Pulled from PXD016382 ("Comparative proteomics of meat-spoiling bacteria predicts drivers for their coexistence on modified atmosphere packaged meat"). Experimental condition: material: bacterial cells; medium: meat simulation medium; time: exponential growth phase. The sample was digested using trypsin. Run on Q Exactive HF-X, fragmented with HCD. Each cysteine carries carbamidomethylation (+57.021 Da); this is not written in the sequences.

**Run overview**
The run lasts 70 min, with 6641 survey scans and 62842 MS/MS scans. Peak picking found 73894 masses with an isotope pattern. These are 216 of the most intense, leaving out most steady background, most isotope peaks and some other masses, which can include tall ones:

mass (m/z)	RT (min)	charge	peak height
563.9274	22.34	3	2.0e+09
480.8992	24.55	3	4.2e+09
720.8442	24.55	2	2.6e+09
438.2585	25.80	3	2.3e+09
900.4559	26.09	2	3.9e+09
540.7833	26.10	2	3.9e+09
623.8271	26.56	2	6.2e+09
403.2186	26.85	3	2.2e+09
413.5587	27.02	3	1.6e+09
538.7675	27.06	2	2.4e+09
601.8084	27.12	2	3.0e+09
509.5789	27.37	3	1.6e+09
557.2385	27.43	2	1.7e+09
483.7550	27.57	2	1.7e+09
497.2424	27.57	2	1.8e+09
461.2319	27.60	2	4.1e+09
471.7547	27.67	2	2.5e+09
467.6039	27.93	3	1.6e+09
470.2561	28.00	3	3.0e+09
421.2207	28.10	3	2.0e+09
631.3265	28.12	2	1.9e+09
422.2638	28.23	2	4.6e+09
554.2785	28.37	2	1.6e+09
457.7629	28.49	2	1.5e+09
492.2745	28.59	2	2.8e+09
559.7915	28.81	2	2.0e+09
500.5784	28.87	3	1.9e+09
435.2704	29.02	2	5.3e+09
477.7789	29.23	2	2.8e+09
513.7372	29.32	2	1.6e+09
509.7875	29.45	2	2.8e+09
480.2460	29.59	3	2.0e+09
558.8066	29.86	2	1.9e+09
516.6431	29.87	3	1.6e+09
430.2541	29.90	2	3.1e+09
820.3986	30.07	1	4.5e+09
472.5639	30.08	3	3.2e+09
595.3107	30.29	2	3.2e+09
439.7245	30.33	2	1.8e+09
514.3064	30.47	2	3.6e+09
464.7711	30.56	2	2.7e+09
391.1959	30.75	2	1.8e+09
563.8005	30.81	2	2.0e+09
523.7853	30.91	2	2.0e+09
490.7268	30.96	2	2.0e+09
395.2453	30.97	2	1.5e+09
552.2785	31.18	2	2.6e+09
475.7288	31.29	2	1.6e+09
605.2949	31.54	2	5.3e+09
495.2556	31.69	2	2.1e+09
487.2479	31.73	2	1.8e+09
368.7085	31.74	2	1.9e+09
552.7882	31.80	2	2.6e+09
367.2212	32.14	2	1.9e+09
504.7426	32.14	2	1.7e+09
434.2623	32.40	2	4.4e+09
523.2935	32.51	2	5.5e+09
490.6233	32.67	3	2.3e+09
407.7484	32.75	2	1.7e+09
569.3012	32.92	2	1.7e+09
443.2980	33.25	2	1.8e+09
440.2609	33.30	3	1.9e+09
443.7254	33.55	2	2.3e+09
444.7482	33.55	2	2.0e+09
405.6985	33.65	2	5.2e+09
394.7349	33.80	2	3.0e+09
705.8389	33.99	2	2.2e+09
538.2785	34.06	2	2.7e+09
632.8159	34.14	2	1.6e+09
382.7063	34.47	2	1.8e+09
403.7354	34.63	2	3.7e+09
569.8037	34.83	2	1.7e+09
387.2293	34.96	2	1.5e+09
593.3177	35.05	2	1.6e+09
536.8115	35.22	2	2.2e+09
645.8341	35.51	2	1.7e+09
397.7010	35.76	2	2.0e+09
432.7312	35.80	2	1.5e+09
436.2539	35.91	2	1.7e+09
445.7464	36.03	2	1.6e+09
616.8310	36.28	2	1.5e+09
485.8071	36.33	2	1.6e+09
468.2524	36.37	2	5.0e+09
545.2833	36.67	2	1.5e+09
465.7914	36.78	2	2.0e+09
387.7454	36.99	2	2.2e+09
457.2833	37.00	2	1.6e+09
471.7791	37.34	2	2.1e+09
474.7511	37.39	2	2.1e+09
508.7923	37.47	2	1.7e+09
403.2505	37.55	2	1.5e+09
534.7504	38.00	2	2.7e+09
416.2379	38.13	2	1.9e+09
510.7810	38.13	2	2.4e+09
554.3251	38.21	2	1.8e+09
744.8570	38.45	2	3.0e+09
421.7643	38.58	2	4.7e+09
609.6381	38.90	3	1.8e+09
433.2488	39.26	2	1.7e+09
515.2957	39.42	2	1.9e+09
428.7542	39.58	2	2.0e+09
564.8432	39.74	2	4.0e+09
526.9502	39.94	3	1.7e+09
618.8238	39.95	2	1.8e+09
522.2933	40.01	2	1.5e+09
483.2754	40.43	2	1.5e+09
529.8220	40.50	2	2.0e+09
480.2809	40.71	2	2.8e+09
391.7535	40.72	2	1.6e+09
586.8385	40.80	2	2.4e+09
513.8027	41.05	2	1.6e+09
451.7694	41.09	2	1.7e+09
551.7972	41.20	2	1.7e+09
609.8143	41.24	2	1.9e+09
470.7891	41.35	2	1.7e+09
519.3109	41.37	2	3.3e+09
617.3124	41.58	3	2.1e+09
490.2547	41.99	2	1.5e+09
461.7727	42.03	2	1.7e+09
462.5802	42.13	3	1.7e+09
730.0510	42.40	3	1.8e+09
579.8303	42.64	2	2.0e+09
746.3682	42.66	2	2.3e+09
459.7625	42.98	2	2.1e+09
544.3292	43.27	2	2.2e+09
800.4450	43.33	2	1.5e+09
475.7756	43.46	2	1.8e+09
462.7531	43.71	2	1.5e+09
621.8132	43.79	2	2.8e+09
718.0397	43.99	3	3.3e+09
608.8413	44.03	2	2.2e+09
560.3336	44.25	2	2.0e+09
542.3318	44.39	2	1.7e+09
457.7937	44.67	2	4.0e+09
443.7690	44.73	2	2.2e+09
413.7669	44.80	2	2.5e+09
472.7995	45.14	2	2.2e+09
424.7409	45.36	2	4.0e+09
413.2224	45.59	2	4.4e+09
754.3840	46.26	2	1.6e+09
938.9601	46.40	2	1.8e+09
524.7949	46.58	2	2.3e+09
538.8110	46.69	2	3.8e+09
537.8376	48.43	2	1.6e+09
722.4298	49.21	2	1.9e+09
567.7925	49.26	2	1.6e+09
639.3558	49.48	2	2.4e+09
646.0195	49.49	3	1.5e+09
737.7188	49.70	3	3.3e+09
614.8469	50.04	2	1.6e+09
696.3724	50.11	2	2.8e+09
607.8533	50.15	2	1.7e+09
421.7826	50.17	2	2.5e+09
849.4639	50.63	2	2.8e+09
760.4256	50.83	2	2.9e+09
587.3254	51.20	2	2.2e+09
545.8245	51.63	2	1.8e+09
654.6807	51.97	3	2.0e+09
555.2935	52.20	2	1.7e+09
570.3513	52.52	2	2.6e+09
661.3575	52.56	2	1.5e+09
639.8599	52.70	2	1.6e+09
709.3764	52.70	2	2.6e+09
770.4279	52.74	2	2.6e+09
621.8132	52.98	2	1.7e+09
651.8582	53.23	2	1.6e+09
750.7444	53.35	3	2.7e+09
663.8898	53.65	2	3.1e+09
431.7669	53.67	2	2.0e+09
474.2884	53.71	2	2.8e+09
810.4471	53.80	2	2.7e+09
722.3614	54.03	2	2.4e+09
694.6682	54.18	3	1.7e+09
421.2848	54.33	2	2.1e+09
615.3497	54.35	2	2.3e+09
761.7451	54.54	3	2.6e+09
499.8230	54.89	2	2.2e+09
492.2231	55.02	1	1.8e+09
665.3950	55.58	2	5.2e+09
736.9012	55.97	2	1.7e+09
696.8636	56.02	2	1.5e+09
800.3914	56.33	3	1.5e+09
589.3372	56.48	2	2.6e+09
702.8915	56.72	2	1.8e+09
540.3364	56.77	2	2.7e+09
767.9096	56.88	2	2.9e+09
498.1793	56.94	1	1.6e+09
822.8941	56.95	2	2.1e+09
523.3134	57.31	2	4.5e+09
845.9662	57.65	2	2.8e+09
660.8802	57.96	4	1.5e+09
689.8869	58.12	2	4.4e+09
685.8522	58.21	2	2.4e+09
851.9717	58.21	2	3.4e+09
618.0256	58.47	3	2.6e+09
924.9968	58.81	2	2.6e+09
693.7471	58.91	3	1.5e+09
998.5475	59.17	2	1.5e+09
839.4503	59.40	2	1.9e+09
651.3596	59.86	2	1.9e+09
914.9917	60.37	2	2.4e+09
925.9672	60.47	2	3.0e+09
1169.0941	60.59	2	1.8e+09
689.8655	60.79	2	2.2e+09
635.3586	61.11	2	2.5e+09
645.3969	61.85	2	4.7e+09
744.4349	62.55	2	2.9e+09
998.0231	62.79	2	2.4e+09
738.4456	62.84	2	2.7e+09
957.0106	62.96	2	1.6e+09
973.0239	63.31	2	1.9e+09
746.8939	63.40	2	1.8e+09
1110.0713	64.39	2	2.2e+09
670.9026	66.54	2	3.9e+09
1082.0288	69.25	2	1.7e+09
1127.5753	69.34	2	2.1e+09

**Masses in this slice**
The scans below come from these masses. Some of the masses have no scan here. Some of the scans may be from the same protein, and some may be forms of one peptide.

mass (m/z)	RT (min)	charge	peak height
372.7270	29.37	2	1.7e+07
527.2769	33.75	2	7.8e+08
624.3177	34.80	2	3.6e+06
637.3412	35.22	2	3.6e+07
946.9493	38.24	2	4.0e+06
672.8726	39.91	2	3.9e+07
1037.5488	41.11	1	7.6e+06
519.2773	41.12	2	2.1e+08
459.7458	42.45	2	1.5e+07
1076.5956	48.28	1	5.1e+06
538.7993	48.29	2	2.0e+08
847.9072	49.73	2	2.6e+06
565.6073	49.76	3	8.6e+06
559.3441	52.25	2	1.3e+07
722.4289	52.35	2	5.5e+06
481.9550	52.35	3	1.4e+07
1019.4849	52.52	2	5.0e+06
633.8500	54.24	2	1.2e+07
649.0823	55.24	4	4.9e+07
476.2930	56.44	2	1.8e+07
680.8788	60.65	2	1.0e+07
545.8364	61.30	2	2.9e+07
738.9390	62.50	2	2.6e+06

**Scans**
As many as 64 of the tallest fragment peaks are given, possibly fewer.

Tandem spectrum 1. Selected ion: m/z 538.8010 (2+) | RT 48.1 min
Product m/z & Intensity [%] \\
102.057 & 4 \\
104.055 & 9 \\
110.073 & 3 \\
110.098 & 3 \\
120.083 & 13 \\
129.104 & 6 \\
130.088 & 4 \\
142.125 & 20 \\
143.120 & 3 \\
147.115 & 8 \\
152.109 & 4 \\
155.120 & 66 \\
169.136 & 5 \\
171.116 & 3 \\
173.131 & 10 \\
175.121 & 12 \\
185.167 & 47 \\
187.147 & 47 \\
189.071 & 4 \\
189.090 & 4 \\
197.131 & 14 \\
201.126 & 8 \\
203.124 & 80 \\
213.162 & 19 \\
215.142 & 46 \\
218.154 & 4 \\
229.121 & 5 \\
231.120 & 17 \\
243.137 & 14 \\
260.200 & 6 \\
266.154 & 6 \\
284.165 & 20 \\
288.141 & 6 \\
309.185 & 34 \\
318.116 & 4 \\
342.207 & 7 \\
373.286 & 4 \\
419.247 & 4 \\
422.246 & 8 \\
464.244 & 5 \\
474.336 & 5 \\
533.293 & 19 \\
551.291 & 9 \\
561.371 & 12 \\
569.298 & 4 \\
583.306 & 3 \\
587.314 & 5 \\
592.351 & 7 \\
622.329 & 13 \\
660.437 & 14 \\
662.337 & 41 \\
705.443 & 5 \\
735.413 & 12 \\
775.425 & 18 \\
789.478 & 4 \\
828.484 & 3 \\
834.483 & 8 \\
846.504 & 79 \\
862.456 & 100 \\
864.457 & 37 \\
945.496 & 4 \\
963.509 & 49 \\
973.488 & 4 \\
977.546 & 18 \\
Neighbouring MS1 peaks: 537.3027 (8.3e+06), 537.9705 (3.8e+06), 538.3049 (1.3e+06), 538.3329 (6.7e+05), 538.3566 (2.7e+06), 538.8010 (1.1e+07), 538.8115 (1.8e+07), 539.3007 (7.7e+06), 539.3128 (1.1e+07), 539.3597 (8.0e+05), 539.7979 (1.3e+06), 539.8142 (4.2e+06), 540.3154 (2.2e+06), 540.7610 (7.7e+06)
Assignment: ITSIENMIR, probability 0.99
Protein: Transcription elongation factor GreA (greA, A0AAW9KAW1)
Ion assignments:
* 102.057 = imm. E
* 104.055 = imm. M
* 175.121 = y1
* 187.147 = a2
* 197.131 = b2-18
* 215.142 = b2
* 284.165 = b3-18
* 419.247 = y3
* 533.293 = y4
* 662.337 = y5
* 775.425 = y6
* 862.456 = y7
* 945.496 = y8-18
* 963.509 = y8
Probable second peptide in the scan: VMGEVSTLLK (2+, m/z 538.81): y1 147.115, b2 231.120, y2 260.200, b3 288.141, y3 373.286, y4 474.336, y5 561.371, y6 660.437, y7 789.478, y8 846.504, y9 977.546

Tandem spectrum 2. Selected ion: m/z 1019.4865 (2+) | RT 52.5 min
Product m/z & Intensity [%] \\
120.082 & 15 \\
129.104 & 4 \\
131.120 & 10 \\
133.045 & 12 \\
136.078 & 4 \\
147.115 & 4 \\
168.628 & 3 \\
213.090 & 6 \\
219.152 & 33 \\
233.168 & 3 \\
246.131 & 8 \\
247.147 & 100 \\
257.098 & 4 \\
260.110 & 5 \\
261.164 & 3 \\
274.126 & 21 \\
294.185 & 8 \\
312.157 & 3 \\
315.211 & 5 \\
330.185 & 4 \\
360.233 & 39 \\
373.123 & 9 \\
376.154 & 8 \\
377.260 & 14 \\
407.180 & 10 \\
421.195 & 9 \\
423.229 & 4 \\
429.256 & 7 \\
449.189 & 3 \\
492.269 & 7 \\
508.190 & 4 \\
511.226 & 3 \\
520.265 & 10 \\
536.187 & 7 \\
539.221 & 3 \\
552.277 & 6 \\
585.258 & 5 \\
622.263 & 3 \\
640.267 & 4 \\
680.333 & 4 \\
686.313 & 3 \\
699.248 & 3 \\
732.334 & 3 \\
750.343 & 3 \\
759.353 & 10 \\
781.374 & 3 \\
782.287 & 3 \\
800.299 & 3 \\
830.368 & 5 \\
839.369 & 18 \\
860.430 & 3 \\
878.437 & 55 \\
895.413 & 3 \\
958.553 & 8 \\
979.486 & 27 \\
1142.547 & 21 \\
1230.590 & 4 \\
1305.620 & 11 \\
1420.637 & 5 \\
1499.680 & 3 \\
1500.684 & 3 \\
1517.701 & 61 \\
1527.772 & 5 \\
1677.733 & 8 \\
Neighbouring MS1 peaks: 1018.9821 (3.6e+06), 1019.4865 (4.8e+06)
Assignment: VFICPDYYTPTQEEFK via the M+1 peak, probability 0.99
Protein: RNA-binding protein (RAK27_15945, A0AAW9JZS2)
Ion assignments:
* 120.082 = imm. F
* 129.104 = y1-18
* 133.045 = imm. C(cam)
* 136.078 = imm. Y
* 147.115 = y1
* 213.090 = int. PD
* 219.152 = a2
* 233.168 = int. FI-28
* 246.131 = int. IC-28
* 247.147 = b2
* 261.164 = int. FI
* 274.126 = int. IC
* 294.185 = y2
* 360.233 = b3
* 373.123 = int. CPD
* 376.154 = int. PDY
* 421.195 = int. FIC
* 423.229 = y3
* 492.269 = a4
* 520.265 = b4
* 536.187 = int. CPDY
* 539.221 = int. PDYY
* 552.277 = y4
* 585.258 = int. PTQEE
* 640.267 = int. PDYYT
* 680.333 = y5
* 732.334 = int. PTQEEF
* 750.343 = y12-18^2+
* 759.353 = y12^2+
* 830.368 = y13-18^2+
* 839.369 = y13^2+
* 860.430 = y7-18
* 878.437 = y7
* 895.413 = b7
* 979.486 = y8
* 1142.547 = y9
* 1305.620 = y10
* 1420.637 = y11
* 1499.680 = y12-18
* 1500.684 = y12-17
* 1517.701 = y12
* 1677.733 = y13

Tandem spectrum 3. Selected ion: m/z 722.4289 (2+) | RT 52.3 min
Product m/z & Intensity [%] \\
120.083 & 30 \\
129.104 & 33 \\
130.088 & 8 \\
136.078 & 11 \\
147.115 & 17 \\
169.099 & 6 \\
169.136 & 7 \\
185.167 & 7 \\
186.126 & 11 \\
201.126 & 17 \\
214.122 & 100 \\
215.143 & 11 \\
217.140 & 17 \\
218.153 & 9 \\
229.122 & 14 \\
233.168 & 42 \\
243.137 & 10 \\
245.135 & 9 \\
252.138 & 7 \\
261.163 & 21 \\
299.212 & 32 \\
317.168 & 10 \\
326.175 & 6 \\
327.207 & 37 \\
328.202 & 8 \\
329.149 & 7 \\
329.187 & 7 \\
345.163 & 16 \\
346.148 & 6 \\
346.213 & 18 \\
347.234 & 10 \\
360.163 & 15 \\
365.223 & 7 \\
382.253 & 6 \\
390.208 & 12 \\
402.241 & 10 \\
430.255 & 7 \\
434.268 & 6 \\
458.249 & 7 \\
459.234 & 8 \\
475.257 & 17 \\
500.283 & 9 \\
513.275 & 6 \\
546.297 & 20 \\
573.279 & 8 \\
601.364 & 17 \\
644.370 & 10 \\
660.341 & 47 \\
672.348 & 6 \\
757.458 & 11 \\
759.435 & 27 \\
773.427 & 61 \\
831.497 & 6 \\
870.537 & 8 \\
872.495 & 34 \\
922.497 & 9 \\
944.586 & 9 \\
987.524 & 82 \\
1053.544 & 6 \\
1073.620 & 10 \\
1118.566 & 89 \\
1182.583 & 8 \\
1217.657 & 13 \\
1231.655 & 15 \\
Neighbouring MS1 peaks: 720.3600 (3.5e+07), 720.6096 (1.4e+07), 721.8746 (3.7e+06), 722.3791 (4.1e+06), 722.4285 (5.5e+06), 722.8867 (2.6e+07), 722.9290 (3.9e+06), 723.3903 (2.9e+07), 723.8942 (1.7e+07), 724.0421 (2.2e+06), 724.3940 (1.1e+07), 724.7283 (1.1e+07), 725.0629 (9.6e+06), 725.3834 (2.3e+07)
Assignment: LEKELEELITVK, probability 0.90
Protein: Transcription elongation factor GreA (greA, A0AAW9KAW1)
Ion assignments:
* 129.104 = y1-18
* 130.088 = y1-17
* 147.115 = y1
* 215.143 = a2
* 243.137 = b2
* 347.234 = y3
* 500.283 = b4
* 601.364 = y10^2+
* 831.497 = y7
* 944.586 = y8
* 1073.620 = y9
Probable second peptide in the scan: GGVIMDVINAEQAK (2+, m/z 722.89): b3 214.122, y2 218.153, b4 327.207, y3 346.213, b5 458.249, y4 475.257, y5 546.297, b6 573.279, y6 660.341, b7 672.348, y7 773.427, y8 872.495, y9 987.524, y10 1118.566, y11 1231.655

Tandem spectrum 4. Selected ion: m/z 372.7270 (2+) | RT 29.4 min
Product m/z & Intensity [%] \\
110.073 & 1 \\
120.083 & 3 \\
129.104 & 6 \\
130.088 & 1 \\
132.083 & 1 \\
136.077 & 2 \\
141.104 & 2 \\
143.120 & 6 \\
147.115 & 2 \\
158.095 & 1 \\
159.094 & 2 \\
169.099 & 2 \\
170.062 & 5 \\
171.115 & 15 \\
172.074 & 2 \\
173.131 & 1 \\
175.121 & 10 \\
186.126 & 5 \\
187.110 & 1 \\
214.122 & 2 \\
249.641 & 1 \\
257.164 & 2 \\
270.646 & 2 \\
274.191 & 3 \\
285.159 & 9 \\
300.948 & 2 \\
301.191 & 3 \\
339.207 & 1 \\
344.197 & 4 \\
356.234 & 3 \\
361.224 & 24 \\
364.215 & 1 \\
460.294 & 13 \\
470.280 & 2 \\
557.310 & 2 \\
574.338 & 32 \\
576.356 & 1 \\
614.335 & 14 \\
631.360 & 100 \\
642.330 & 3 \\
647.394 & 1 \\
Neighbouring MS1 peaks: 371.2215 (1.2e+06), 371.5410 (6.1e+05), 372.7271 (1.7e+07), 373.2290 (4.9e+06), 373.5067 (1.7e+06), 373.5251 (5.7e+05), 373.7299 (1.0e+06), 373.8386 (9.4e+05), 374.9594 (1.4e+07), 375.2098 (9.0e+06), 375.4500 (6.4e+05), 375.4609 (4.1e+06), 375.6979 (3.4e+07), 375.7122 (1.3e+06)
Assignment: IGNVSVR, probability 0.99
Protein: RNA-binding protein (RAK27_15945, A0AAW9JZS2)
Ion assignments:
* 143.120 = a2
* 158.095 = y1-17
* 169.099 = int. VS-18
* 171.115 = b2
* 172.074 = int. GN
* 175.121 = y1
* 186.126 = int. NV-28
* 187.110 = int. VS
* 214.122 = int. NV
* 257.164 = a3
* 274.191 = y2
* 285.159 = b3
* 344.197 = y3-17
* 361.224 = y3
* 364.215 = prec-17^2+
* 460.294 = y4
* 557.310 = y5-17
* 574.338 = y5
* 614.335 = y6-17
* 631.360 = y6

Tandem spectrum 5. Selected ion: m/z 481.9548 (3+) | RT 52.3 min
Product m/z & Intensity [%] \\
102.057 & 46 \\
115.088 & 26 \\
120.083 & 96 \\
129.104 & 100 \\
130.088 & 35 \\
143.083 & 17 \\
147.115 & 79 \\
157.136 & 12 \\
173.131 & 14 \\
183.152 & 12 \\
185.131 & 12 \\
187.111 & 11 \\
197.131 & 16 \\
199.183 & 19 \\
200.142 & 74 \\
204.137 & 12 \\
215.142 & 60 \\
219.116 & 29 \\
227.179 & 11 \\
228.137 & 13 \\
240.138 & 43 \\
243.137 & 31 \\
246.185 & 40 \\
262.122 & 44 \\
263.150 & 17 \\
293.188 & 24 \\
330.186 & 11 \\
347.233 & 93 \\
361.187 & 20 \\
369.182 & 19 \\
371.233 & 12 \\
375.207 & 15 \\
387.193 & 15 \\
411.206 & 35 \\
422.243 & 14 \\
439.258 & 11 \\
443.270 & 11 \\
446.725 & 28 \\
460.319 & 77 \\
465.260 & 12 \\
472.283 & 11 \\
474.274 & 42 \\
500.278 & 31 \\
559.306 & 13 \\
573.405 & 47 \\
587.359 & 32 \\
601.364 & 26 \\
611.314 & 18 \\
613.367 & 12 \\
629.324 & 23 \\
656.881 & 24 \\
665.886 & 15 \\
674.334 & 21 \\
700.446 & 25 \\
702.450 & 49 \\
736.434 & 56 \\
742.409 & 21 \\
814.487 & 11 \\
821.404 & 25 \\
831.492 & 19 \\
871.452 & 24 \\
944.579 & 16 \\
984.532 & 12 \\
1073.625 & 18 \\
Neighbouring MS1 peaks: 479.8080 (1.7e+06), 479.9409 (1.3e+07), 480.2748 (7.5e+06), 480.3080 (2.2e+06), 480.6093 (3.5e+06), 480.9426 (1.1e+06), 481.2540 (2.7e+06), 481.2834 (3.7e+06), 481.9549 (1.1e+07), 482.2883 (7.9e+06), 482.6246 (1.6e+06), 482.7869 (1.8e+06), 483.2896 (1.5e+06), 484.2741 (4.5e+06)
Same neutral mass as scan 3, at another charge and at about the same time. The peaks in common include that scan's b2, b4, y1, y3, y7, y8, y9 and y10^2+.
Assignment: LEKELEELITVK, probability 0.99
Protein: Transcription elongation factor GreA (greA, A0AAW9KAW1)
Ion assignments:
* 102.057 = imm. E
* 129.104 = y1-18
* 130.088 = y1-17
* 147.115 = y1
* 215.142 = a2
* 243.137 = b2
* 246.185 = y2
* 347.233 = y3
* 369.182 = int. EKE-18
* 371.233 = b3
* 387.193 = int. EKE
* 460.319 = y4
* 472.283 = a4
* 500.278 = b4
* 573.405 = y5
* 601.364 = y10^2+
* 613.367 = b5
* 656.881 = y11-18^2+
* 665.886 = y11^2+
* 702.450 = y6
* 742.409 = b6
* 831.492 = y7
* 871.452 = b7
* 944.579 = y8
* 984.532 = b8
* 1073.625 = y9
Probable second peptide in the scan: FNLLIGER (2+, m/z 481.28): b2 262.122, y3 361.187, b3 375.207, y4 474.274, y5 587.359, y6 700.446, y7 814.487

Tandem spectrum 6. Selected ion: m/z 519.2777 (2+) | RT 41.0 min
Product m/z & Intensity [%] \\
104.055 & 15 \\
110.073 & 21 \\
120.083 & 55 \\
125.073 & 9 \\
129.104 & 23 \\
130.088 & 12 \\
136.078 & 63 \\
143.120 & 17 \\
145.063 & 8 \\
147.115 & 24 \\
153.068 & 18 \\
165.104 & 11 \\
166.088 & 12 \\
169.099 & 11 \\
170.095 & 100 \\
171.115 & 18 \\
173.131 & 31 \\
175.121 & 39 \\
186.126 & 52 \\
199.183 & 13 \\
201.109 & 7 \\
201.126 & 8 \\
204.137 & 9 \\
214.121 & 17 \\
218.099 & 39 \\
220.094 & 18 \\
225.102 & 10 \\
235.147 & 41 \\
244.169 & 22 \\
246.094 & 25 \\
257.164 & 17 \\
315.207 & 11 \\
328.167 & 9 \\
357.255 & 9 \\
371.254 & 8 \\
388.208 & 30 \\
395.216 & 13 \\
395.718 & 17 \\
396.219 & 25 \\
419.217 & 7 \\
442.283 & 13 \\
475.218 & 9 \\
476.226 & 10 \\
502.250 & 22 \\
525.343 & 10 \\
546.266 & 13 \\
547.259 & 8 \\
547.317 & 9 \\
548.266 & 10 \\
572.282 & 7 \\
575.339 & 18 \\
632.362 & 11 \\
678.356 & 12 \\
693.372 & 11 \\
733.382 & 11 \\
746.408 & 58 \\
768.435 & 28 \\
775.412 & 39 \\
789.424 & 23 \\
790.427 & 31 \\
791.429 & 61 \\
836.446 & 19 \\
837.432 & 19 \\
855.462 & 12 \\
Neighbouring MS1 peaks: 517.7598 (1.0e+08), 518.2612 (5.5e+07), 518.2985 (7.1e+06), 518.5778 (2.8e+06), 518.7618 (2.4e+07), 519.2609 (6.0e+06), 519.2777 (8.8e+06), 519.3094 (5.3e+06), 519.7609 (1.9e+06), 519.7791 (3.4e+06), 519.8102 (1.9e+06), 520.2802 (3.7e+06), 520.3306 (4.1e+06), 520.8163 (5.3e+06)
Assignment: VYPMTLEGK, probability 0.99
Protein: Transcription elongation factor GreA (greA, A0AAW9KAW1)
Ion assignments:
* 104.055 = imm. M
* 129.104 = y1-18
* 130.088 = y1-17
* 136.078 = imm. Y
* 147.115 = y1
* 186.126 = y2-18
* 204.137 = y2
* 235.147 = a2
* 388.208 = y7^2+
* 547.317 = y5
* 678.356 = y6
* 775.412 = y7

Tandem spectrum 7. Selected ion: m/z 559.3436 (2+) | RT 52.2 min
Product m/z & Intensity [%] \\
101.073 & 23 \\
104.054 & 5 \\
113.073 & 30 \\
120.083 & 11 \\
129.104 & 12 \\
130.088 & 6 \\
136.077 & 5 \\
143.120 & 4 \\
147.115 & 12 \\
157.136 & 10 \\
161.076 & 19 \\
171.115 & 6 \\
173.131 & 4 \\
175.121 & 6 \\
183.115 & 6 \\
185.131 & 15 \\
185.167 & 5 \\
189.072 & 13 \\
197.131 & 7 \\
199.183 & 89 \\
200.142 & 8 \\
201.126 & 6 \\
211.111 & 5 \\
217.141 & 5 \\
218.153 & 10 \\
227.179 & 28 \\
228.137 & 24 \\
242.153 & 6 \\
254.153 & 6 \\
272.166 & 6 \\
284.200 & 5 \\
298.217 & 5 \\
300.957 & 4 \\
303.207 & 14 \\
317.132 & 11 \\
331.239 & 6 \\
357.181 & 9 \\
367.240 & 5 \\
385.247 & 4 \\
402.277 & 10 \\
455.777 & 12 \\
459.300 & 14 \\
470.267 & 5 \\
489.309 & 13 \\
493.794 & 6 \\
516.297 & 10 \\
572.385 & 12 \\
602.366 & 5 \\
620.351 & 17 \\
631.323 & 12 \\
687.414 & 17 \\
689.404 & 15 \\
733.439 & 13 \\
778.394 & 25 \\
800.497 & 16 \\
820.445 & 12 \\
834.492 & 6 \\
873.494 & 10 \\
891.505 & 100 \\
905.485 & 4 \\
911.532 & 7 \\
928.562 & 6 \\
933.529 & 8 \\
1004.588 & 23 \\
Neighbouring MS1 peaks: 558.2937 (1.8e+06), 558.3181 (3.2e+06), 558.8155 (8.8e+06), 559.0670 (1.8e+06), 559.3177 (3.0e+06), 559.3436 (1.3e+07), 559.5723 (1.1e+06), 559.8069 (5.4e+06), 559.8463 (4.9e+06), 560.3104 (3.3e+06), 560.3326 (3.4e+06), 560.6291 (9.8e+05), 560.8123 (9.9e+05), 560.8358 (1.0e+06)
Assignment: ILGTLMSVGVK, probability 0.99
Protein: RNA-binding protein (RAK27_15945, A0AAW9JZS2)
Ion assignments:
* 104.054 = imm. M
* 129.104 = y1-18
* 130.088 = y1-17
* 143.120 = int. LG-28
* 147.115 = y1
* 171.115 = int. LG
* 199.183 = a2
* 227.179 = b2
* 254.153 = int. LGT-18
* 272.166 = int. LGT
* 284.200 = b3
* 303.207 = y3
* 367.240 = b4-18
* 385.247 = b4
* 402.277 = y4
* 489.309 = y5
* 493.794 = y10-18^2+
* 620.351 = y6
* 733.439 = y7
* 834.492 = y8
* 873.494 = y9-18
* 891.505 = y9
* 1004.588 = y10
Probable second peptide in the scan: GMQLDLGAIAK (2+, m/z 558.82): b2 189.072, y2 218.153, b3 317.132, y3 331.239, y5 459.300, y6 572.385, y7 687.414, y8 800.497, y9 928.562

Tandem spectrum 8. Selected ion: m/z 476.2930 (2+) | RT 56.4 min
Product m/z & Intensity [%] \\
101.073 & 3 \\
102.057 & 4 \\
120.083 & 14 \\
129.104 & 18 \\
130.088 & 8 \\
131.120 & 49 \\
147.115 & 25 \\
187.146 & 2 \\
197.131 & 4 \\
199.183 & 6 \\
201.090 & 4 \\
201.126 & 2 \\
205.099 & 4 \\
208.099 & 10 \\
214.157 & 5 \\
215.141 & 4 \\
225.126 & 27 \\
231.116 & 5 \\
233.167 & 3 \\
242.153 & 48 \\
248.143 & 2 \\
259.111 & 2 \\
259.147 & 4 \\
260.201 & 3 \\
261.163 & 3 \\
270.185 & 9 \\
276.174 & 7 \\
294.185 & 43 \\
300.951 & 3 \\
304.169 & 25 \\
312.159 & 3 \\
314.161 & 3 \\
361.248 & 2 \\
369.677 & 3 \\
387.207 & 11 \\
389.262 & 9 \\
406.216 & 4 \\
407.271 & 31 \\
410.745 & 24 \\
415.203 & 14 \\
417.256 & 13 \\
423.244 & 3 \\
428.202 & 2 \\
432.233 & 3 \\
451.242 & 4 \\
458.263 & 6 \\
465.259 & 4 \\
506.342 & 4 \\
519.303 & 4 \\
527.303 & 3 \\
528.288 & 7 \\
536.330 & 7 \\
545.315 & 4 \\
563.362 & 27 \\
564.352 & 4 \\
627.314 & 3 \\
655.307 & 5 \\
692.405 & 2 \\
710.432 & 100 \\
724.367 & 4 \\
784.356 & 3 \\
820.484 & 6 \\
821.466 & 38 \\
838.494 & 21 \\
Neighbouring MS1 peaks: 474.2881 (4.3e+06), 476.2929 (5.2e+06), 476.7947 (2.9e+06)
Assignment: IQFGVLFK, probability 0.99
Protein: RNA-binding protein (RAK27_15945, A0AAW9JZS2)
Ion assignments:
* 101.073 = imm. Q
* 120.083 = imm. F
* 129.104 = y1-18
* 130.088 = y1-17
* 147.115 = y1
* 205.099 = int. FG
* 214.157 = a2
* 225.126 = b2-17
* 233.167 = int. LF-28
* 242.153 = b2
* 261.163 = int. LF
* 270.185 = int. GVL
* 276.174 = y2-18
* 294.185 = y2
* 304.169 = int. FGV
* 389.262 = y3-18
* 407.271 = y3
* 417.256 = int. FGVL
* 432.233 = int. QFGV
* 506.342 = y4
* 527.303 = b5-18
* 528.288 = b5-17
* 545.315 = b5
* 563.362 = y5
* 710.432 = y6
* 821.466 = y7-17
* 838.494 = y7

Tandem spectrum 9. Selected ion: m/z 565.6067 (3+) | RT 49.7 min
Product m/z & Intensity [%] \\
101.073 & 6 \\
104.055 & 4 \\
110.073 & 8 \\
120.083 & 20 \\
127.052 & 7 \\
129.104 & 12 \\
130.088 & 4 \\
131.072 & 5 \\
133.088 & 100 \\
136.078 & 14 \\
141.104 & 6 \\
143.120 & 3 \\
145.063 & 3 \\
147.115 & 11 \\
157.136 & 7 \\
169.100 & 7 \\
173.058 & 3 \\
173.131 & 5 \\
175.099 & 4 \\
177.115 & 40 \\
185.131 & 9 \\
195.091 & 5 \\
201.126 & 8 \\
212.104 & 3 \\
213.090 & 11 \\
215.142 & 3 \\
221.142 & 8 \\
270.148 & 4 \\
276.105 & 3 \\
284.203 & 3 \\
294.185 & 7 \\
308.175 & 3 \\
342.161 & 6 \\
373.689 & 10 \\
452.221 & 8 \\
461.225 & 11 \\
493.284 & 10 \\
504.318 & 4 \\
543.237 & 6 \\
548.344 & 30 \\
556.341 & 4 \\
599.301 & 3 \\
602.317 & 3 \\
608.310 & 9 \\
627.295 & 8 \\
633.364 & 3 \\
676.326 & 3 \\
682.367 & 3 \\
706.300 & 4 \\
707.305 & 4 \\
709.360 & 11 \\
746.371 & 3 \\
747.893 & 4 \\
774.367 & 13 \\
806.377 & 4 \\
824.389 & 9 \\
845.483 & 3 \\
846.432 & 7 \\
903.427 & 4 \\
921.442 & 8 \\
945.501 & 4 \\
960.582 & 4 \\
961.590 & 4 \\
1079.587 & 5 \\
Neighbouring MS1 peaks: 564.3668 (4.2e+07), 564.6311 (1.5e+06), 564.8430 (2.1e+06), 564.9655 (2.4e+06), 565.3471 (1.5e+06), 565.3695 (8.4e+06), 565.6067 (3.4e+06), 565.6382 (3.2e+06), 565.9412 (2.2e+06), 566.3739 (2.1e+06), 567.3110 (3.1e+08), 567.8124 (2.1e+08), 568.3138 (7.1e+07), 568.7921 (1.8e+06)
Assignment: GDIGHFFPDTDAQFK, probability 0.99
Protein: 2-C-methyl-D-erythritol 2,4-cyclodiphosphate synthase (ispF, A0AAW9K1A6)
Ion assignments:
* 101.073 = imm. Q
* 110.073 = imm. H
* 120.083 = imm. F
* 129.104 = y1-18
* 130.088 = y1-17
* 145.063 = a2
* 147.115 = y1
* 173.058 = b2
* 294.185 = y2
* 308.175 = int. IGH
* 342.161 = int. GHF
* 452.221 = y8-18^2+
* 461.225 = y8^2+
* 493.284 = y4
* 599.301 = a6
* 608.310 = y5
* 627.295 = b6
* 709.360 = y6
* 746.371 = a7
* 774.367 = b7
* 806.377 = y7-18
* 824.389 = y7
* 903.427 = y8-18
* 921.442 = y8

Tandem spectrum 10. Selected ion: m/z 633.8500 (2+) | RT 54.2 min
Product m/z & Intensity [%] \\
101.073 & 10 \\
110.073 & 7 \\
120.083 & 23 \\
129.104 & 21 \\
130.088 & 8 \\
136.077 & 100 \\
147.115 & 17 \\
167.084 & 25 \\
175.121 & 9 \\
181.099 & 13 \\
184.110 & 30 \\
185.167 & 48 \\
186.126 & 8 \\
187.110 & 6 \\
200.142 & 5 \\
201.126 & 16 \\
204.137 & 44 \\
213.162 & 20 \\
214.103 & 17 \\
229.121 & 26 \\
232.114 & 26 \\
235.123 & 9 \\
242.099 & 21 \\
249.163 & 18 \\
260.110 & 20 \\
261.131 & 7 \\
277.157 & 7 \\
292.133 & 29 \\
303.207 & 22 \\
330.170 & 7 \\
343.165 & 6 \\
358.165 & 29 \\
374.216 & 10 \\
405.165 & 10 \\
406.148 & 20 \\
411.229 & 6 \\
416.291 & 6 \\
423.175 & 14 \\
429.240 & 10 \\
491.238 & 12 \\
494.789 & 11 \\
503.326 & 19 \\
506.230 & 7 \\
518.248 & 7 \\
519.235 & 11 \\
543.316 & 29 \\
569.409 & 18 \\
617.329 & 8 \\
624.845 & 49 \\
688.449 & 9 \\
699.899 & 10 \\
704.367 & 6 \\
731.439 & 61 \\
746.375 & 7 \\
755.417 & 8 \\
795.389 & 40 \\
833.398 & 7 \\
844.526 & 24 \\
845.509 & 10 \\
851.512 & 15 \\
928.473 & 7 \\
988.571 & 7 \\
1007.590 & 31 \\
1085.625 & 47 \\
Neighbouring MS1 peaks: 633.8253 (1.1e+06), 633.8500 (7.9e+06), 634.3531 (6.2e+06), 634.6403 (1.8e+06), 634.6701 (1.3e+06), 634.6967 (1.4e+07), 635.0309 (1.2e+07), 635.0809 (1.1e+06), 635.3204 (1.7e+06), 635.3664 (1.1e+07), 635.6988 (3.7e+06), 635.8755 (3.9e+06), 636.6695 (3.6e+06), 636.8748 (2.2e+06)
Assignment: QMYIVESLVGK, probability 0.99
Protein: RNA-binding protein (RAK27_15945, A0AAW9JZS2)
Ion assignments:
* 101.073 = a1
* 129.104 = y1-18
* 130.088 = y1-17
* 136.077 = imm. Y
* 147.115 = y1
* 185.167 = int. IV-28
* 186.126 = y2-18
* 187.110 = y2-17
* 201.126 = int. SL
* 204.137 = y2
* 213.162 = int. IV
* 229.121 = int. VE
* 232.114 = a2
* 242.099 = b2-18
* 249.163 = int. YI-28
* 260.110 = b2
* 277.157 = int. YI
* 303.207 = y3
* 330.170 = int. ESL
* 405.165 = b3-18
* 406.148 = b3-17
* 416.291 = y4
* 423.175 = b3
* 429.240 = int. IVES
* 503.326 = y5
* 518.248 = b4-18
* 519.235 = b4-17
* 624.845 = prec-18^2+
* 731.439 = y7
* 833.398 = b7-18
* 844.526 = y8
* 1007.590 = y9

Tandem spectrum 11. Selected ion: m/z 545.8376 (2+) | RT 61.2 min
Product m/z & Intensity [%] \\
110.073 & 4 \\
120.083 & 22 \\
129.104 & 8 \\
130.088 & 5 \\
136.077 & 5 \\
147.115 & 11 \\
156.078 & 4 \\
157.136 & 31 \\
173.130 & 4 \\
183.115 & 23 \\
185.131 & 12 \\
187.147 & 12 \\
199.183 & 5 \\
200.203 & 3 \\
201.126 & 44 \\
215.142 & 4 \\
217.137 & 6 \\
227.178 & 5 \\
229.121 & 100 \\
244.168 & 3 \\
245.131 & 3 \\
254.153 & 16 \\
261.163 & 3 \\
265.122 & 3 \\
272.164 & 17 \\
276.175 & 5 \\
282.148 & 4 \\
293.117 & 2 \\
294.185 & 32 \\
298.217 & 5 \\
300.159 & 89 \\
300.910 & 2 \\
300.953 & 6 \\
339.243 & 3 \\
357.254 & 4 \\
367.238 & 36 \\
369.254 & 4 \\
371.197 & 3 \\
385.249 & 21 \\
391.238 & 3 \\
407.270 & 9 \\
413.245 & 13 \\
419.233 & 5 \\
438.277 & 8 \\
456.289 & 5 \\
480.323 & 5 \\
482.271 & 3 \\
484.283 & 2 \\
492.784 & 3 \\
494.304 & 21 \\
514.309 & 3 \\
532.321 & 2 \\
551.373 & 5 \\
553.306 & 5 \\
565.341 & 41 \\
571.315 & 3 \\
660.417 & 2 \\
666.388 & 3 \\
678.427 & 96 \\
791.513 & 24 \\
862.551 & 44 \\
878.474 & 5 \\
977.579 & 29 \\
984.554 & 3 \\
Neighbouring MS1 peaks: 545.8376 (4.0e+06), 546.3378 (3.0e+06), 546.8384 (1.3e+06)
Assignment: LDAIIASIFK, probability 0.99
Protein: RNA-binding protein (RAK27_15945, A0AAW9JZS2)
Ion assignments:
* 120.083 = imm. F
* 129.104 = y1-18
* 130.088 = y1-17
* 147.115 = y1
* 157.136 = int. AI-28
* 185.131 = int. AI
* 199.183 = int. II-28
* 201.126 = a2
* 227.178 = int. II
* 229.121 = b2
* 261.163 = int. IF
* 272.164 = a3
* 276.175 = y2-18
* 282.148 = b3-18
* 294.185 = y2
* 298.217 = int. AII
* 300.159 = b3
* 369.254 = int. AIIA
* 385.249 = a4
* 407.270 = y3
* 413.245 = b4
* 419.233 = int. ASIF
* 494.304 = y4
* 565.341 = y5
* 660.417 = y6-18
* 666.388 = b7-18
* 678.427 = y6
* 791.513 = y7
* 862.551 = y8
* 977.579 = y9

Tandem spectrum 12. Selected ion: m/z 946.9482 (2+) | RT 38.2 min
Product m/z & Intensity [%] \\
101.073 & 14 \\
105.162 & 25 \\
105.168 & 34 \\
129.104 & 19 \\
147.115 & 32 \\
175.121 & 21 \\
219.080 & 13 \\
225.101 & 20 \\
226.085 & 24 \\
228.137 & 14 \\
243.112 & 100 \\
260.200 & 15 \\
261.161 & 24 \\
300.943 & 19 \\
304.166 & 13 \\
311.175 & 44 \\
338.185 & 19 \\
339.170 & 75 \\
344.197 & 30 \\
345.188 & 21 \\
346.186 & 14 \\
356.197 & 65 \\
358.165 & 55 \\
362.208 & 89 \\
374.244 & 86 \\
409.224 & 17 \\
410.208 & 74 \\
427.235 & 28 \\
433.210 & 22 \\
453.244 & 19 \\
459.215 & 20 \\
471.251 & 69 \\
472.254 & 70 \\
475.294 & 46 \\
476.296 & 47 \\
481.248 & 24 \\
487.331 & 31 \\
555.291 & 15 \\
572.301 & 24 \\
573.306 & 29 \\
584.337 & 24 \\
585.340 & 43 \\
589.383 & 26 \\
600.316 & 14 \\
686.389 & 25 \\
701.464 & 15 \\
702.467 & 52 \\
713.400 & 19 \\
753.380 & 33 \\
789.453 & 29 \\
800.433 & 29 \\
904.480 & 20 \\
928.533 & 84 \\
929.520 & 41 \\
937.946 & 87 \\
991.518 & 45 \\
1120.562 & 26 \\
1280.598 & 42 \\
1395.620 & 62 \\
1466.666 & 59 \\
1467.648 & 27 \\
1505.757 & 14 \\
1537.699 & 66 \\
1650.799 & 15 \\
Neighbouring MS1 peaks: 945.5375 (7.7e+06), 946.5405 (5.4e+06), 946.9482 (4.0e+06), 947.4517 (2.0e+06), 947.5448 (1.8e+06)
Assignment: QNIAADCESDSSQINLK, probability 0.99
Protein: 2-C-methyl-D-erythritol 2,4-cyclodiphosphate synthase (ispF, A0AAW9K1A6)
Ion assignments:
* 101.073 = a1
* 129.104 = y1-18
* 147.115 = y1
* 225.101 = b2-18
* 226.085 = b2-17
* 228.137 = int. NI
* 243.112 = b2
* 260.200 = y2
* 338.185 = b3-18
* 339.170 = b3-17
* 356.197 = b3
* 374.244 = y3
* 409.224 = b4-18
* 410.208 = b4-17
* 427.235 = b4
* 481.248 = b5-17
* 487.331 = y4
* 789.453 = y7
* 904.480 = y8
* 937.946 = prec-18^2+
* 991.518 = y9
* 1120.562 = y10
* 1280.598 = y11
* 1395.620 = y12
* 1466.666 = y13
* 1537.699 = y14
* 1650.799 = y15

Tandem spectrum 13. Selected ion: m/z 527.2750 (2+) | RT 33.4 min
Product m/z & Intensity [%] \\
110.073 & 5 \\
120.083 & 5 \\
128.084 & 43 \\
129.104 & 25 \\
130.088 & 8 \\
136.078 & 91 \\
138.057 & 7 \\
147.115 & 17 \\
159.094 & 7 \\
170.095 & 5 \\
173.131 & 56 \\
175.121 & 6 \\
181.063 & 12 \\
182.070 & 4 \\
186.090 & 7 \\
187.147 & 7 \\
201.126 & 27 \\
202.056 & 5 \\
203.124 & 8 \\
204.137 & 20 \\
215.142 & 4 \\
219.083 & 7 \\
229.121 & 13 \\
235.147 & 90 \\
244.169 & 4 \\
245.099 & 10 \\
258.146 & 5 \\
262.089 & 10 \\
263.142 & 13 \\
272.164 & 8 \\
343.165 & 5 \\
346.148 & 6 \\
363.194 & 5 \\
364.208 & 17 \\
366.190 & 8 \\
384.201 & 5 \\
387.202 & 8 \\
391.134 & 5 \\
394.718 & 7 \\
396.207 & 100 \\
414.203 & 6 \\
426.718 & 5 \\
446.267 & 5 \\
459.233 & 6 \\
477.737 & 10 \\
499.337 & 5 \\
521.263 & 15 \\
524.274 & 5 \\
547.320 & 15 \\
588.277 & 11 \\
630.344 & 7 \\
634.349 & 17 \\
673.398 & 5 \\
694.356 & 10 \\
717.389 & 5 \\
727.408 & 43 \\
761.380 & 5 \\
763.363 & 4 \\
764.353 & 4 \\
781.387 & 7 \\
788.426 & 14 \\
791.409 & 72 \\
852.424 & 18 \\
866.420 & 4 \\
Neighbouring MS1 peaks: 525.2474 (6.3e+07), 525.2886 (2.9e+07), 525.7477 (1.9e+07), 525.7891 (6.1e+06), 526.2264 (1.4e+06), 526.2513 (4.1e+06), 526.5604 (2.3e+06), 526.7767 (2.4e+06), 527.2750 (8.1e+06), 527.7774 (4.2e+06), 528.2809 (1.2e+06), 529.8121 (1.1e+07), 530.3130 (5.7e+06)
Against scan 6, this peptide measures about 15.99 Da heavier. Recurring here: that scan's y1, y2 and y5. Moved by the same mass, divided by the ion's charge: scan 6's y6 to 694.356, y7 to 791.409, y7^2+ to 396.207.
Assignment: VYPM[Oxidation]TLEGK, probability 0.99
Protein: Transcription elongation factor GreA (greA, A0AAW9KAW1)
Ion assignments:
* 129.104 = y1-18
* 130.088 = y1-17
* 136.078 = imm. Y
* 147.115 = y1
* 187.147 = int. TL-28
* 204.137 = y2
* 215.142 = int. TL
* 235.147 = a2
* 245.099 = int. PM[Oxidation]
* 263.142 = b2
* 346.148 = int. PM[Oxidation]T
* 364.208 = y7-64^2+
* 387.202 = y7-18^2+
* 396.207 = y7^2+
* 446.267 = y4
* 459.233 = int. PM[Oxidation]TL
* 477.737 = y8^2+
* 547.320 = y5
* 588.277 = int. PM[Oxidation]TLE
* 694.356 = y6
* 727.408 = y7-64
* 791.409 = y7

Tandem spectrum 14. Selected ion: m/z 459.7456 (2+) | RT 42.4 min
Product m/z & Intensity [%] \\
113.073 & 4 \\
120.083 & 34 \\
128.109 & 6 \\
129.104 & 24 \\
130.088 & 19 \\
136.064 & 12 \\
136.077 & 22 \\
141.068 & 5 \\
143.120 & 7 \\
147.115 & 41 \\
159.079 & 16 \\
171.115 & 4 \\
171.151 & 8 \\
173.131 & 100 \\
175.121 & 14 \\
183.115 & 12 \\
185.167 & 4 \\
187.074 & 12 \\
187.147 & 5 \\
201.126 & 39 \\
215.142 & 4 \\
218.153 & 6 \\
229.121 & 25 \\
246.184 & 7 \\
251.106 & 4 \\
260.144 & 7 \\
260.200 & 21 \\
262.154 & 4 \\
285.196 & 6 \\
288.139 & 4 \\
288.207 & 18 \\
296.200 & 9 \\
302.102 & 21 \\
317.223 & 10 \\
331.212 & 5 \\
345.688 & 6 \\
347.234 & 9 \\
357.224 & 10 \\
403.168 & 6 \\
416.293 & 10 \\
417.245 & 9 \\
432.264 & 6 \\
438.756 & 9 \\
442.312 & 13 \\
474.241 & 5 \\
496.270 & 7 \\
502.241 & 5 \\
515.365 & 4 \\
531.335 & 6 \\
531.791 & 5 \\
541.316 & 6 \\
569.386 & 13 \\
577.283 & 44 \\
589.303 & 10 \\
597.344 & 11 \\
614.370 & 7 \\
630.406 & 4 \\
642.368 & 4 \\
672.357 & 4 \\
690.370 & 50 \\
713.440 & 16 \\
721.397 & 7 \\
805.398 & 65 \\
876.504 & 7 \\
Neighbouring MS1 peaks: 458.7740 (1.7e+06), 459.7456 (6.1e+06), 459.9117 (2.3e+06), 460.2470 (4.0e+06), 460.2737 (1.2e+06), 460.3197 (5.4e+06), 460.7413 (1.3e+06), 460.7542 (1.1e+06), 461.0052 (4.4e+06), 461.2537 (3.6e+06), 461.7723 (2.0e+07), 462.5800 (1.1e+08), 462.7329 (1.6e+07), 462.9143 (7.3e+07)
Assignment: IDICEIR, probability 0.99
Protein: RNA-binding protein (RAK27_15945, A0AAW9JZS2)
Ion assignments:
* 175.121 = y1
* 201.126 = a2
* 229.121 = b2
* 288.207 = y2
* 345.688 = y5^2+
* 403.168 = int. ICE
* 474.241 = a4
* 502.241 = b4
* 577.283 = y4
* 672.357 = y5-18
* 690.370 = y5
* 805.398 = y6

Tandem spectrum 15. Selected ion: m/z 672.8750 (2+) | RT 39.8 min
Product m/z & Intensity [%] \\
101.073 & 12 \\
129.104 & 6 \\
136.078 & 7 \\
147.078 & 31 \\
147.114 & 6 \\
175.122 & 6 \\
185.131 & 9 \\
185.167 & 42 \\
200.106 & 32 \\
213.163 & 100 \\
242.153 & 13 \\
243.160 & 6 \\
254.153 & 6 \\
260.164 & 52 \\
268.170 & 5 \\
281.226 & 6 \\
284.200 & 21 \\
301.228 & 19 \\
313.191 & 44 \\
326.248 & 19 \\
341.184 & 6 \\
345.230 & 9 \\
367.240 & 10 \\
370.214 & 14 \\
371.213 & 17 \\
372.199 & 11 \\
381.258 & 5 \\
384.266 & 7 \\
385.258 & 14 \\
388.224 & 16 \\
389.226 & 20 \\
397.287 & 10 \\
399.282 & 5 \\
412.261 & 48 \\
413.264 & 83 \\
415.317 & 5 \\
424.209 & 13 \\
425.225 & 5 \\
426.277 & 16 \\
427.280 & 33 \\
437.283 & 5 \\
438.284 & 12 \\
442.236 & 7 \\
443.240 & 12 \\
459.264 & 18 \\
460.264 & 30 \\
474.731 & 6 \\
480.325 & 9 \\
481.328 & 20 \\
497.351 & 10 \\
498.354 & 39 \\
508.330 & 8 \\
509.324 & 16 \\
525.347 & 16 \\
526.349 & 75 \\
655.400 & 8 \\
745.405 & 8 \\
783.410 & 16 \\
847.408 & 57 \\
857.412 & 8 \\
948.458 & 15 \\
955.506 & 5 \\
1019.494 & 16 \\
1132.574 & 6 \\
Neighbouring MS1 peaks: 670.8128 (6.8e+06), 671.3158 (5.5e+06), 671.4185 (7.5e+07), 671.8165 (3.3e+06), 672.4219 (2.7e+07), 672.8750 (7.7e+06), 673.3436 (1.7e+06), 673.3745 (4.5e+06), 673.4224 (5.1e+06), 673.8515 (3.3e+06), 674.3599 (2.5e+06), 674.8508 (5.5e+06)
Assignment: VLIATPGGNM[Oxidation]EVK, probability 0.90
Protein: Transcription elongation factor GreA (greA, A0AAW9KAW1)
Ion assignments:
* 129.104 = y1-18
* 147.114 = y1
* 185.167 = a2
* 213.163 = b2
* 326.248 = b3
* 397.287 = b4
* 424.209 = y8^2+
* 474.731 = y9^2+
* 480.325 = b5-18
* 783.410 = y8-64
* 847.408 = y8
* 948.458 = y9
* 1019.494 = y10
* 1132.574 = y11

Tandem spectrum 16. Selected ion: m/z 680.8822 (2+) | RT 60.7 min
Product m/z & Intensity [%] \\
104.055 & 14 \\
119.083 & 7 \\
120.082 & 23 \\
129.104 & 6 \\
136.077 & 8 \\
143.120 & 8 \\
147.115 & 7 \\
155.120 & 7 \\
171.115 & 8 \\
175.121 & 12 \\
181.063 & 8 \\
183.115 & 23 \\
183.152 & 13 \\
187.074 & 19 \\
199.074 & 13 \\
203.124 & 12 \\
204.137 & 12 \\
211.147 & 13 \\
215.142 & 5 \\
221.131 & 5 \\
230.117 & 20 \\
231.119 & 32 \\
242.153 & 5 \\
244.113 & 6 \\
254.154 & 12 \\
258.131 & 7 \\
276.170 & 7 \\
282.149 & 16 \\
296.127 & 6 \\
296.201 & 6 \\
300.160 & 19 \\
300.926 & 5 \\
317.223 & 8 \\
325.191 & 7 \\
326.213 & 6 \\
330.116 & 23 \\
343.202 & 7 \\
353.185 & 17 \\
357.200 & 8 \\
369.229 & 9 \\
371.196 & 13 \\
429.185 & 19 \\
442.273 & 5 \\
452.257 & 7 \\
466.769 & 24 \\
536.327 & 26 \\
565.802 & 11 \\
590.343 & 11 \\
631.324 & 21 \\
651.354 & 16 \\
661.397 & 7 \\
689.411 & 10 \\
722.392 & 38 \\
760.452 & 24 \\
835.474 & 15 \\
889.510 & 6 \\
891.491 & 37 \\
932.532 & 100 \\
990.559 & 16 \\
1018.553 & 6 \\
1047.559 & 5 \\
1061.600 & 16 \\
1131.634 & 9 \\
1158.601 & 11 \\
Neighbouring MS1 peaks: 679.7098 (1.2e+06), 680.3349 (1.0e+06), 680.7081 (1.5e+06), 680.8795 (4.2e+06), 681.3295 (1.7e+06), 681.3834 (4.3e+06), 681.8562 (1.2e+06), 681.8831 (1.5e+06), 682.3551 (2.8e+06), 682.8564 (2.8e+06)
Assignment: EGIAVMAVCLLGK, probability 0.99
Protein: 2-C-methyl-D-erythritol 2,4-cyclodiphosphate synthase (ispF, A0AAW9K1A6)
Ion assignments:
* 104.055 = imm. M
* 129.104 = y1-18
* 147.115 = y1
* 187.074 = b2
* 204.137 = y2
* 242.153 = int. GIA
* 282.149 = b3-18
* 300.160 = b3
* 317.223 = y3
* 343.202 = a4
* 353.185 = b4-18
* 371.196 = b4
* 452.257 = b5-18
* 590.343 = y5
* 689.411 = y6
* 760.452 = y7
* 891.491 = y8
* 990.559 = y9
* 1061.600 = y10

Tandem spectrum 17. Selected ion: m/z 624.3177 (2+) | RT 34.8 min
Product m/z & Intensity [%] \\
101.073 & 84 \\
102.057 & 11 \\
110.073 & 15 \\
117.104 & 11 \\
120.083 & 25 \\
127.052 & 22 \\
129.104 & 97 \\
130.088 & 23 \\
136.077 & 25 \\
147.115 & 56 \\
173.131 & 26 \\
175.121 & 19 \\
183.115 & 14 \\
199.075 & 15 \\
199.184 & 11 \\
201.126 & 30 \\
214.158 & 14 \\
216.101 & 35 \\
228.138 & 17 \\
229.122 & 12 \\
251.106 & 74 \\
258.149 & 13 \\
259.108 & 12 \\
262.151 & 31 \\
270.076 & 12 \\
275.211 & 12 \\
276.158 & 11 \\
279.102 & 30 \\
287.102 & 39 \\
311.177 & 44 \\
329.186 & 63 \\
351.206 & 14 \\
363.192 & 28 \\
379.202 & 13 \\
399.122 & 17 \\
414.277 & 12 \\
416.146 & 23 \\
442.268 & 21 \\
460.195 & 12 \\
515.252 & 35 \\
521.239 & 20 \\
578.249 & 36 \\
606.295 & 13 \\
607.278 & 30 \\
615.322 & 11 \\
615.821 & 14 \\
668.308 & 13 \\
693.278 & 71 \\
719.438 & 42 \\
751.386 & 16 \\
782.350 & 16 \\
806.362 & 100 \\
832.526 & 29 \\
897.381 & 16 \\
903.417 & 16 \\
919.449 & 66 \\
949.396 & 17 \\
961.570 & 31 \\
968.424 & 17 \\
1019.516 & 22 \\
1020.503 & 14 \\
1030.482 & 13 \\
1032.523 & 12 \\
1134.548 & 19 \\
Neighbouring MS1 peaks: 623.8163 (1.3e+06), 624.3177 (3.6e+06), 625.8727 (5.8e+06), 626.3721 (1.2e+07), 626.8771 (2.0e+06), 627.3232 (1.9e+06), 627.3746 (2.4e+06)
Assignment: LSQIIDSN[Deamidated]NDK, probability 0.55; LSQIIDSNN[Deamidated]DK, probability 0.40
Positional isomers that this scan does not fully resolve.
Protein: Transcription elongation factor GreA (greA, A0AAW9KAW1)
Ion assignments (first sequence):
* 101.073 = imm. Q
* 129.104 = y1-18
* 130.088 = y1-17
* 147.115 = y1
* 173.131 = a2
* 183.115 = b2-18
* 201.126 = b2
* 311.177 = b3-18
* 329.186 = b3
* 414.277 = a4
* 442.268 = b4
* 515.252 = y9-18^2+
* 578.249 = y5
* 693.278 = y6
* 806.362 = y7
* 919.449 = y8
* 1030.482 = y9-17
* 1134.548 = y10

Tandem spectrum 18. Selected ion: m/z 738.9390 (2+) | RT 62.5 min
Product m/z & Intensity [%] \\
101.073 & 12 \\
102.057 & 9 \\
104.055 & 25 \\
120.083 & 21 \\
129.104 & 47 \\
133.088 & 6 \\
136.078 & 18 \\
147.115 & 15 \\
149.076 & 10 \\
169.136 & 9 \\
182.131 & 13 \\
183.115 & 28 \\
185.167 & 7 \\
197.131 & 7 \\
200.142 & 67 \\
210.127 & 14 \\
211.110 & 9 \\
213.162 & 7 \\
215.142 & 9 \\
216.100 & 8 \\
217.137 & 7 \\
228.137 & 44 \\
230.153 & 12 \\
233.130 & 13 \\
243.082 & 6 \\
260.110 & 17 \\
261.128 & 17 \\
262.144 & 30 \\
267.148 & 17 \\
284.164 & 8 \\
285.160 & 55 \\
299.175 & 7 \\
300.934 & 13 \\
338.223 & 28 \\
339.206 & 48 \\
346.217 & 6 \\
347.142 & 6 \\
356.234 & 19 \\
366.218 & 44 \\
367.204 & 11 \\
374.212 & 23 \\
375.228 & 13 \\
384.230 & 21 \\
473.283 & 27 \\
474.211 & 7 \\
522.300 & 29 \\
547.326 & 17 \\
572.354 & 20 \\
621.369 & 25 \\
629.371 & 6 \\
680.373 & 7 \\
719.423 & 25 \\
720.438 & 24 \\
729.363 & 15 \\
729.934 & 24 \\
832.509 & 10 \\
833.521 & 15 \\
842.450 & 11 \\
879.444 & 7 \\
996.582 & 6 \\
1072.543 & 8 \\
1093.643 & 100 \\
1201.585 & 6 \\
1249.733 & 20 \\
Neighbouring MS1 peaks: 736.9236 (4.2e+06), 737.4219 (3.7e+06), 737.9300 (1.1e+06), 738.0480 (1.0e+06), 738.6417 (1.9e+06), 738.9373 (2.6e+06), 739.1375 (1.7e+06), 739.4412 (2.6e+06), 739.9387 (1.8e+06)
Assignment: unassigned

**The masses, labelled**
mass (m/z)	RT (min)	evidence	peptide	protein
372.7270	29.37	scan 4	IGNVSVR	RNA-binding protein (A0AAW9JZS2)
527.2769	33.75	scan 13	VYPM[Oxidation]TLEGK	greA
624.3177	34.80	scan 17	LSQIIDSN[Deamidated]NDK (site uncertain)	greA
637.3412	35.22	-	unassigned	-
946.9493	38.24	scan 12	QNIAADCESDSSQINLK	ispF
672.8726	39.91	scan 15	VLIATPGGNM[Oxidation]EVK	greA
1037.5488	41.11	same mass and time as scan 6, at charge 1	VYPMTLEGK	greA
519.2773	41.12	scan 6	VYPMTLEGK	greA
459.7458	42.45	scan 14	IDICEIR	RNA-binding protein (A0AAW9JZS2)
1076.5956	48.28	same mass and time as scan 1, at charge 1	ITSIENMIR	greA
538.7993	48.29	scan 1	ITSIENMIR	greA
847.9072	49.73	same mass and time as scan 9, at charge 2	GDIGHFFPDTDAQFK	ispF
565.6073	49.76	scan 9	GDIGHFFPDTDAQFK	ispF
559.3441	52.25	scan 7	ILGTLMSVGVK	RNA-binding protein (A0AAW9JZS2)
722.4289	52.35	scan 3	LEKELEELITVK	greA
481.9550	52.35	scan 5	LEKELEELITVK	greA
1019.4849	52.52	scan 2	VFICPDYYTPTQEEFK via the M+1 peak	RNA-binding protein (A0AAW9JZS2)
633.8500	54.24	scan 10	QMYIVESLVGK	RNA-binding protein (A0AAW9JZS2)
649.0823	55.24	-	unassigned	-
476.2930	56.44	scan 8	IQFGVLFK	RNA-binding protein (A0AAW9JZS2)
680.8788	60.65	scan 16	EGIAVMAVCLLGK	ispF
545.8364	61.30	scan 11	LDAIIASIFK	RNA-binding protein (A0AAW9JZS2)
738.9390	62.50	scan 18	unassigned	-

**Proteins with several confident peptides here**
- Scans 1, 3, 5, 6, 13, 15 and 17: 5 peptides of Transcription elongation factor GreA (greA, A0AAW9KAW1). These scans cover residues 5-13, 16-27, 64-83 and 139-151 of its 156 residues.
- Scans 2, 4, 7, 8, 10, 11 and 14: 7 peptides of RNA-binding protein (RAK27_15945, A0AAW9JZS2). These scans cover residues 43-53, 72-94, 107-117, 150-156, 184-193 and 252-259 of its 259 residues.
- Scans 9, 12 and 16: 3 peptides of 2-C-methyl-D-erythritol 2,4-cyclodiphosphate synthase (ispF, A0AAW9K1A6). These scans cover residues 55-69, 114-130 and 144-156 of its 162 residues.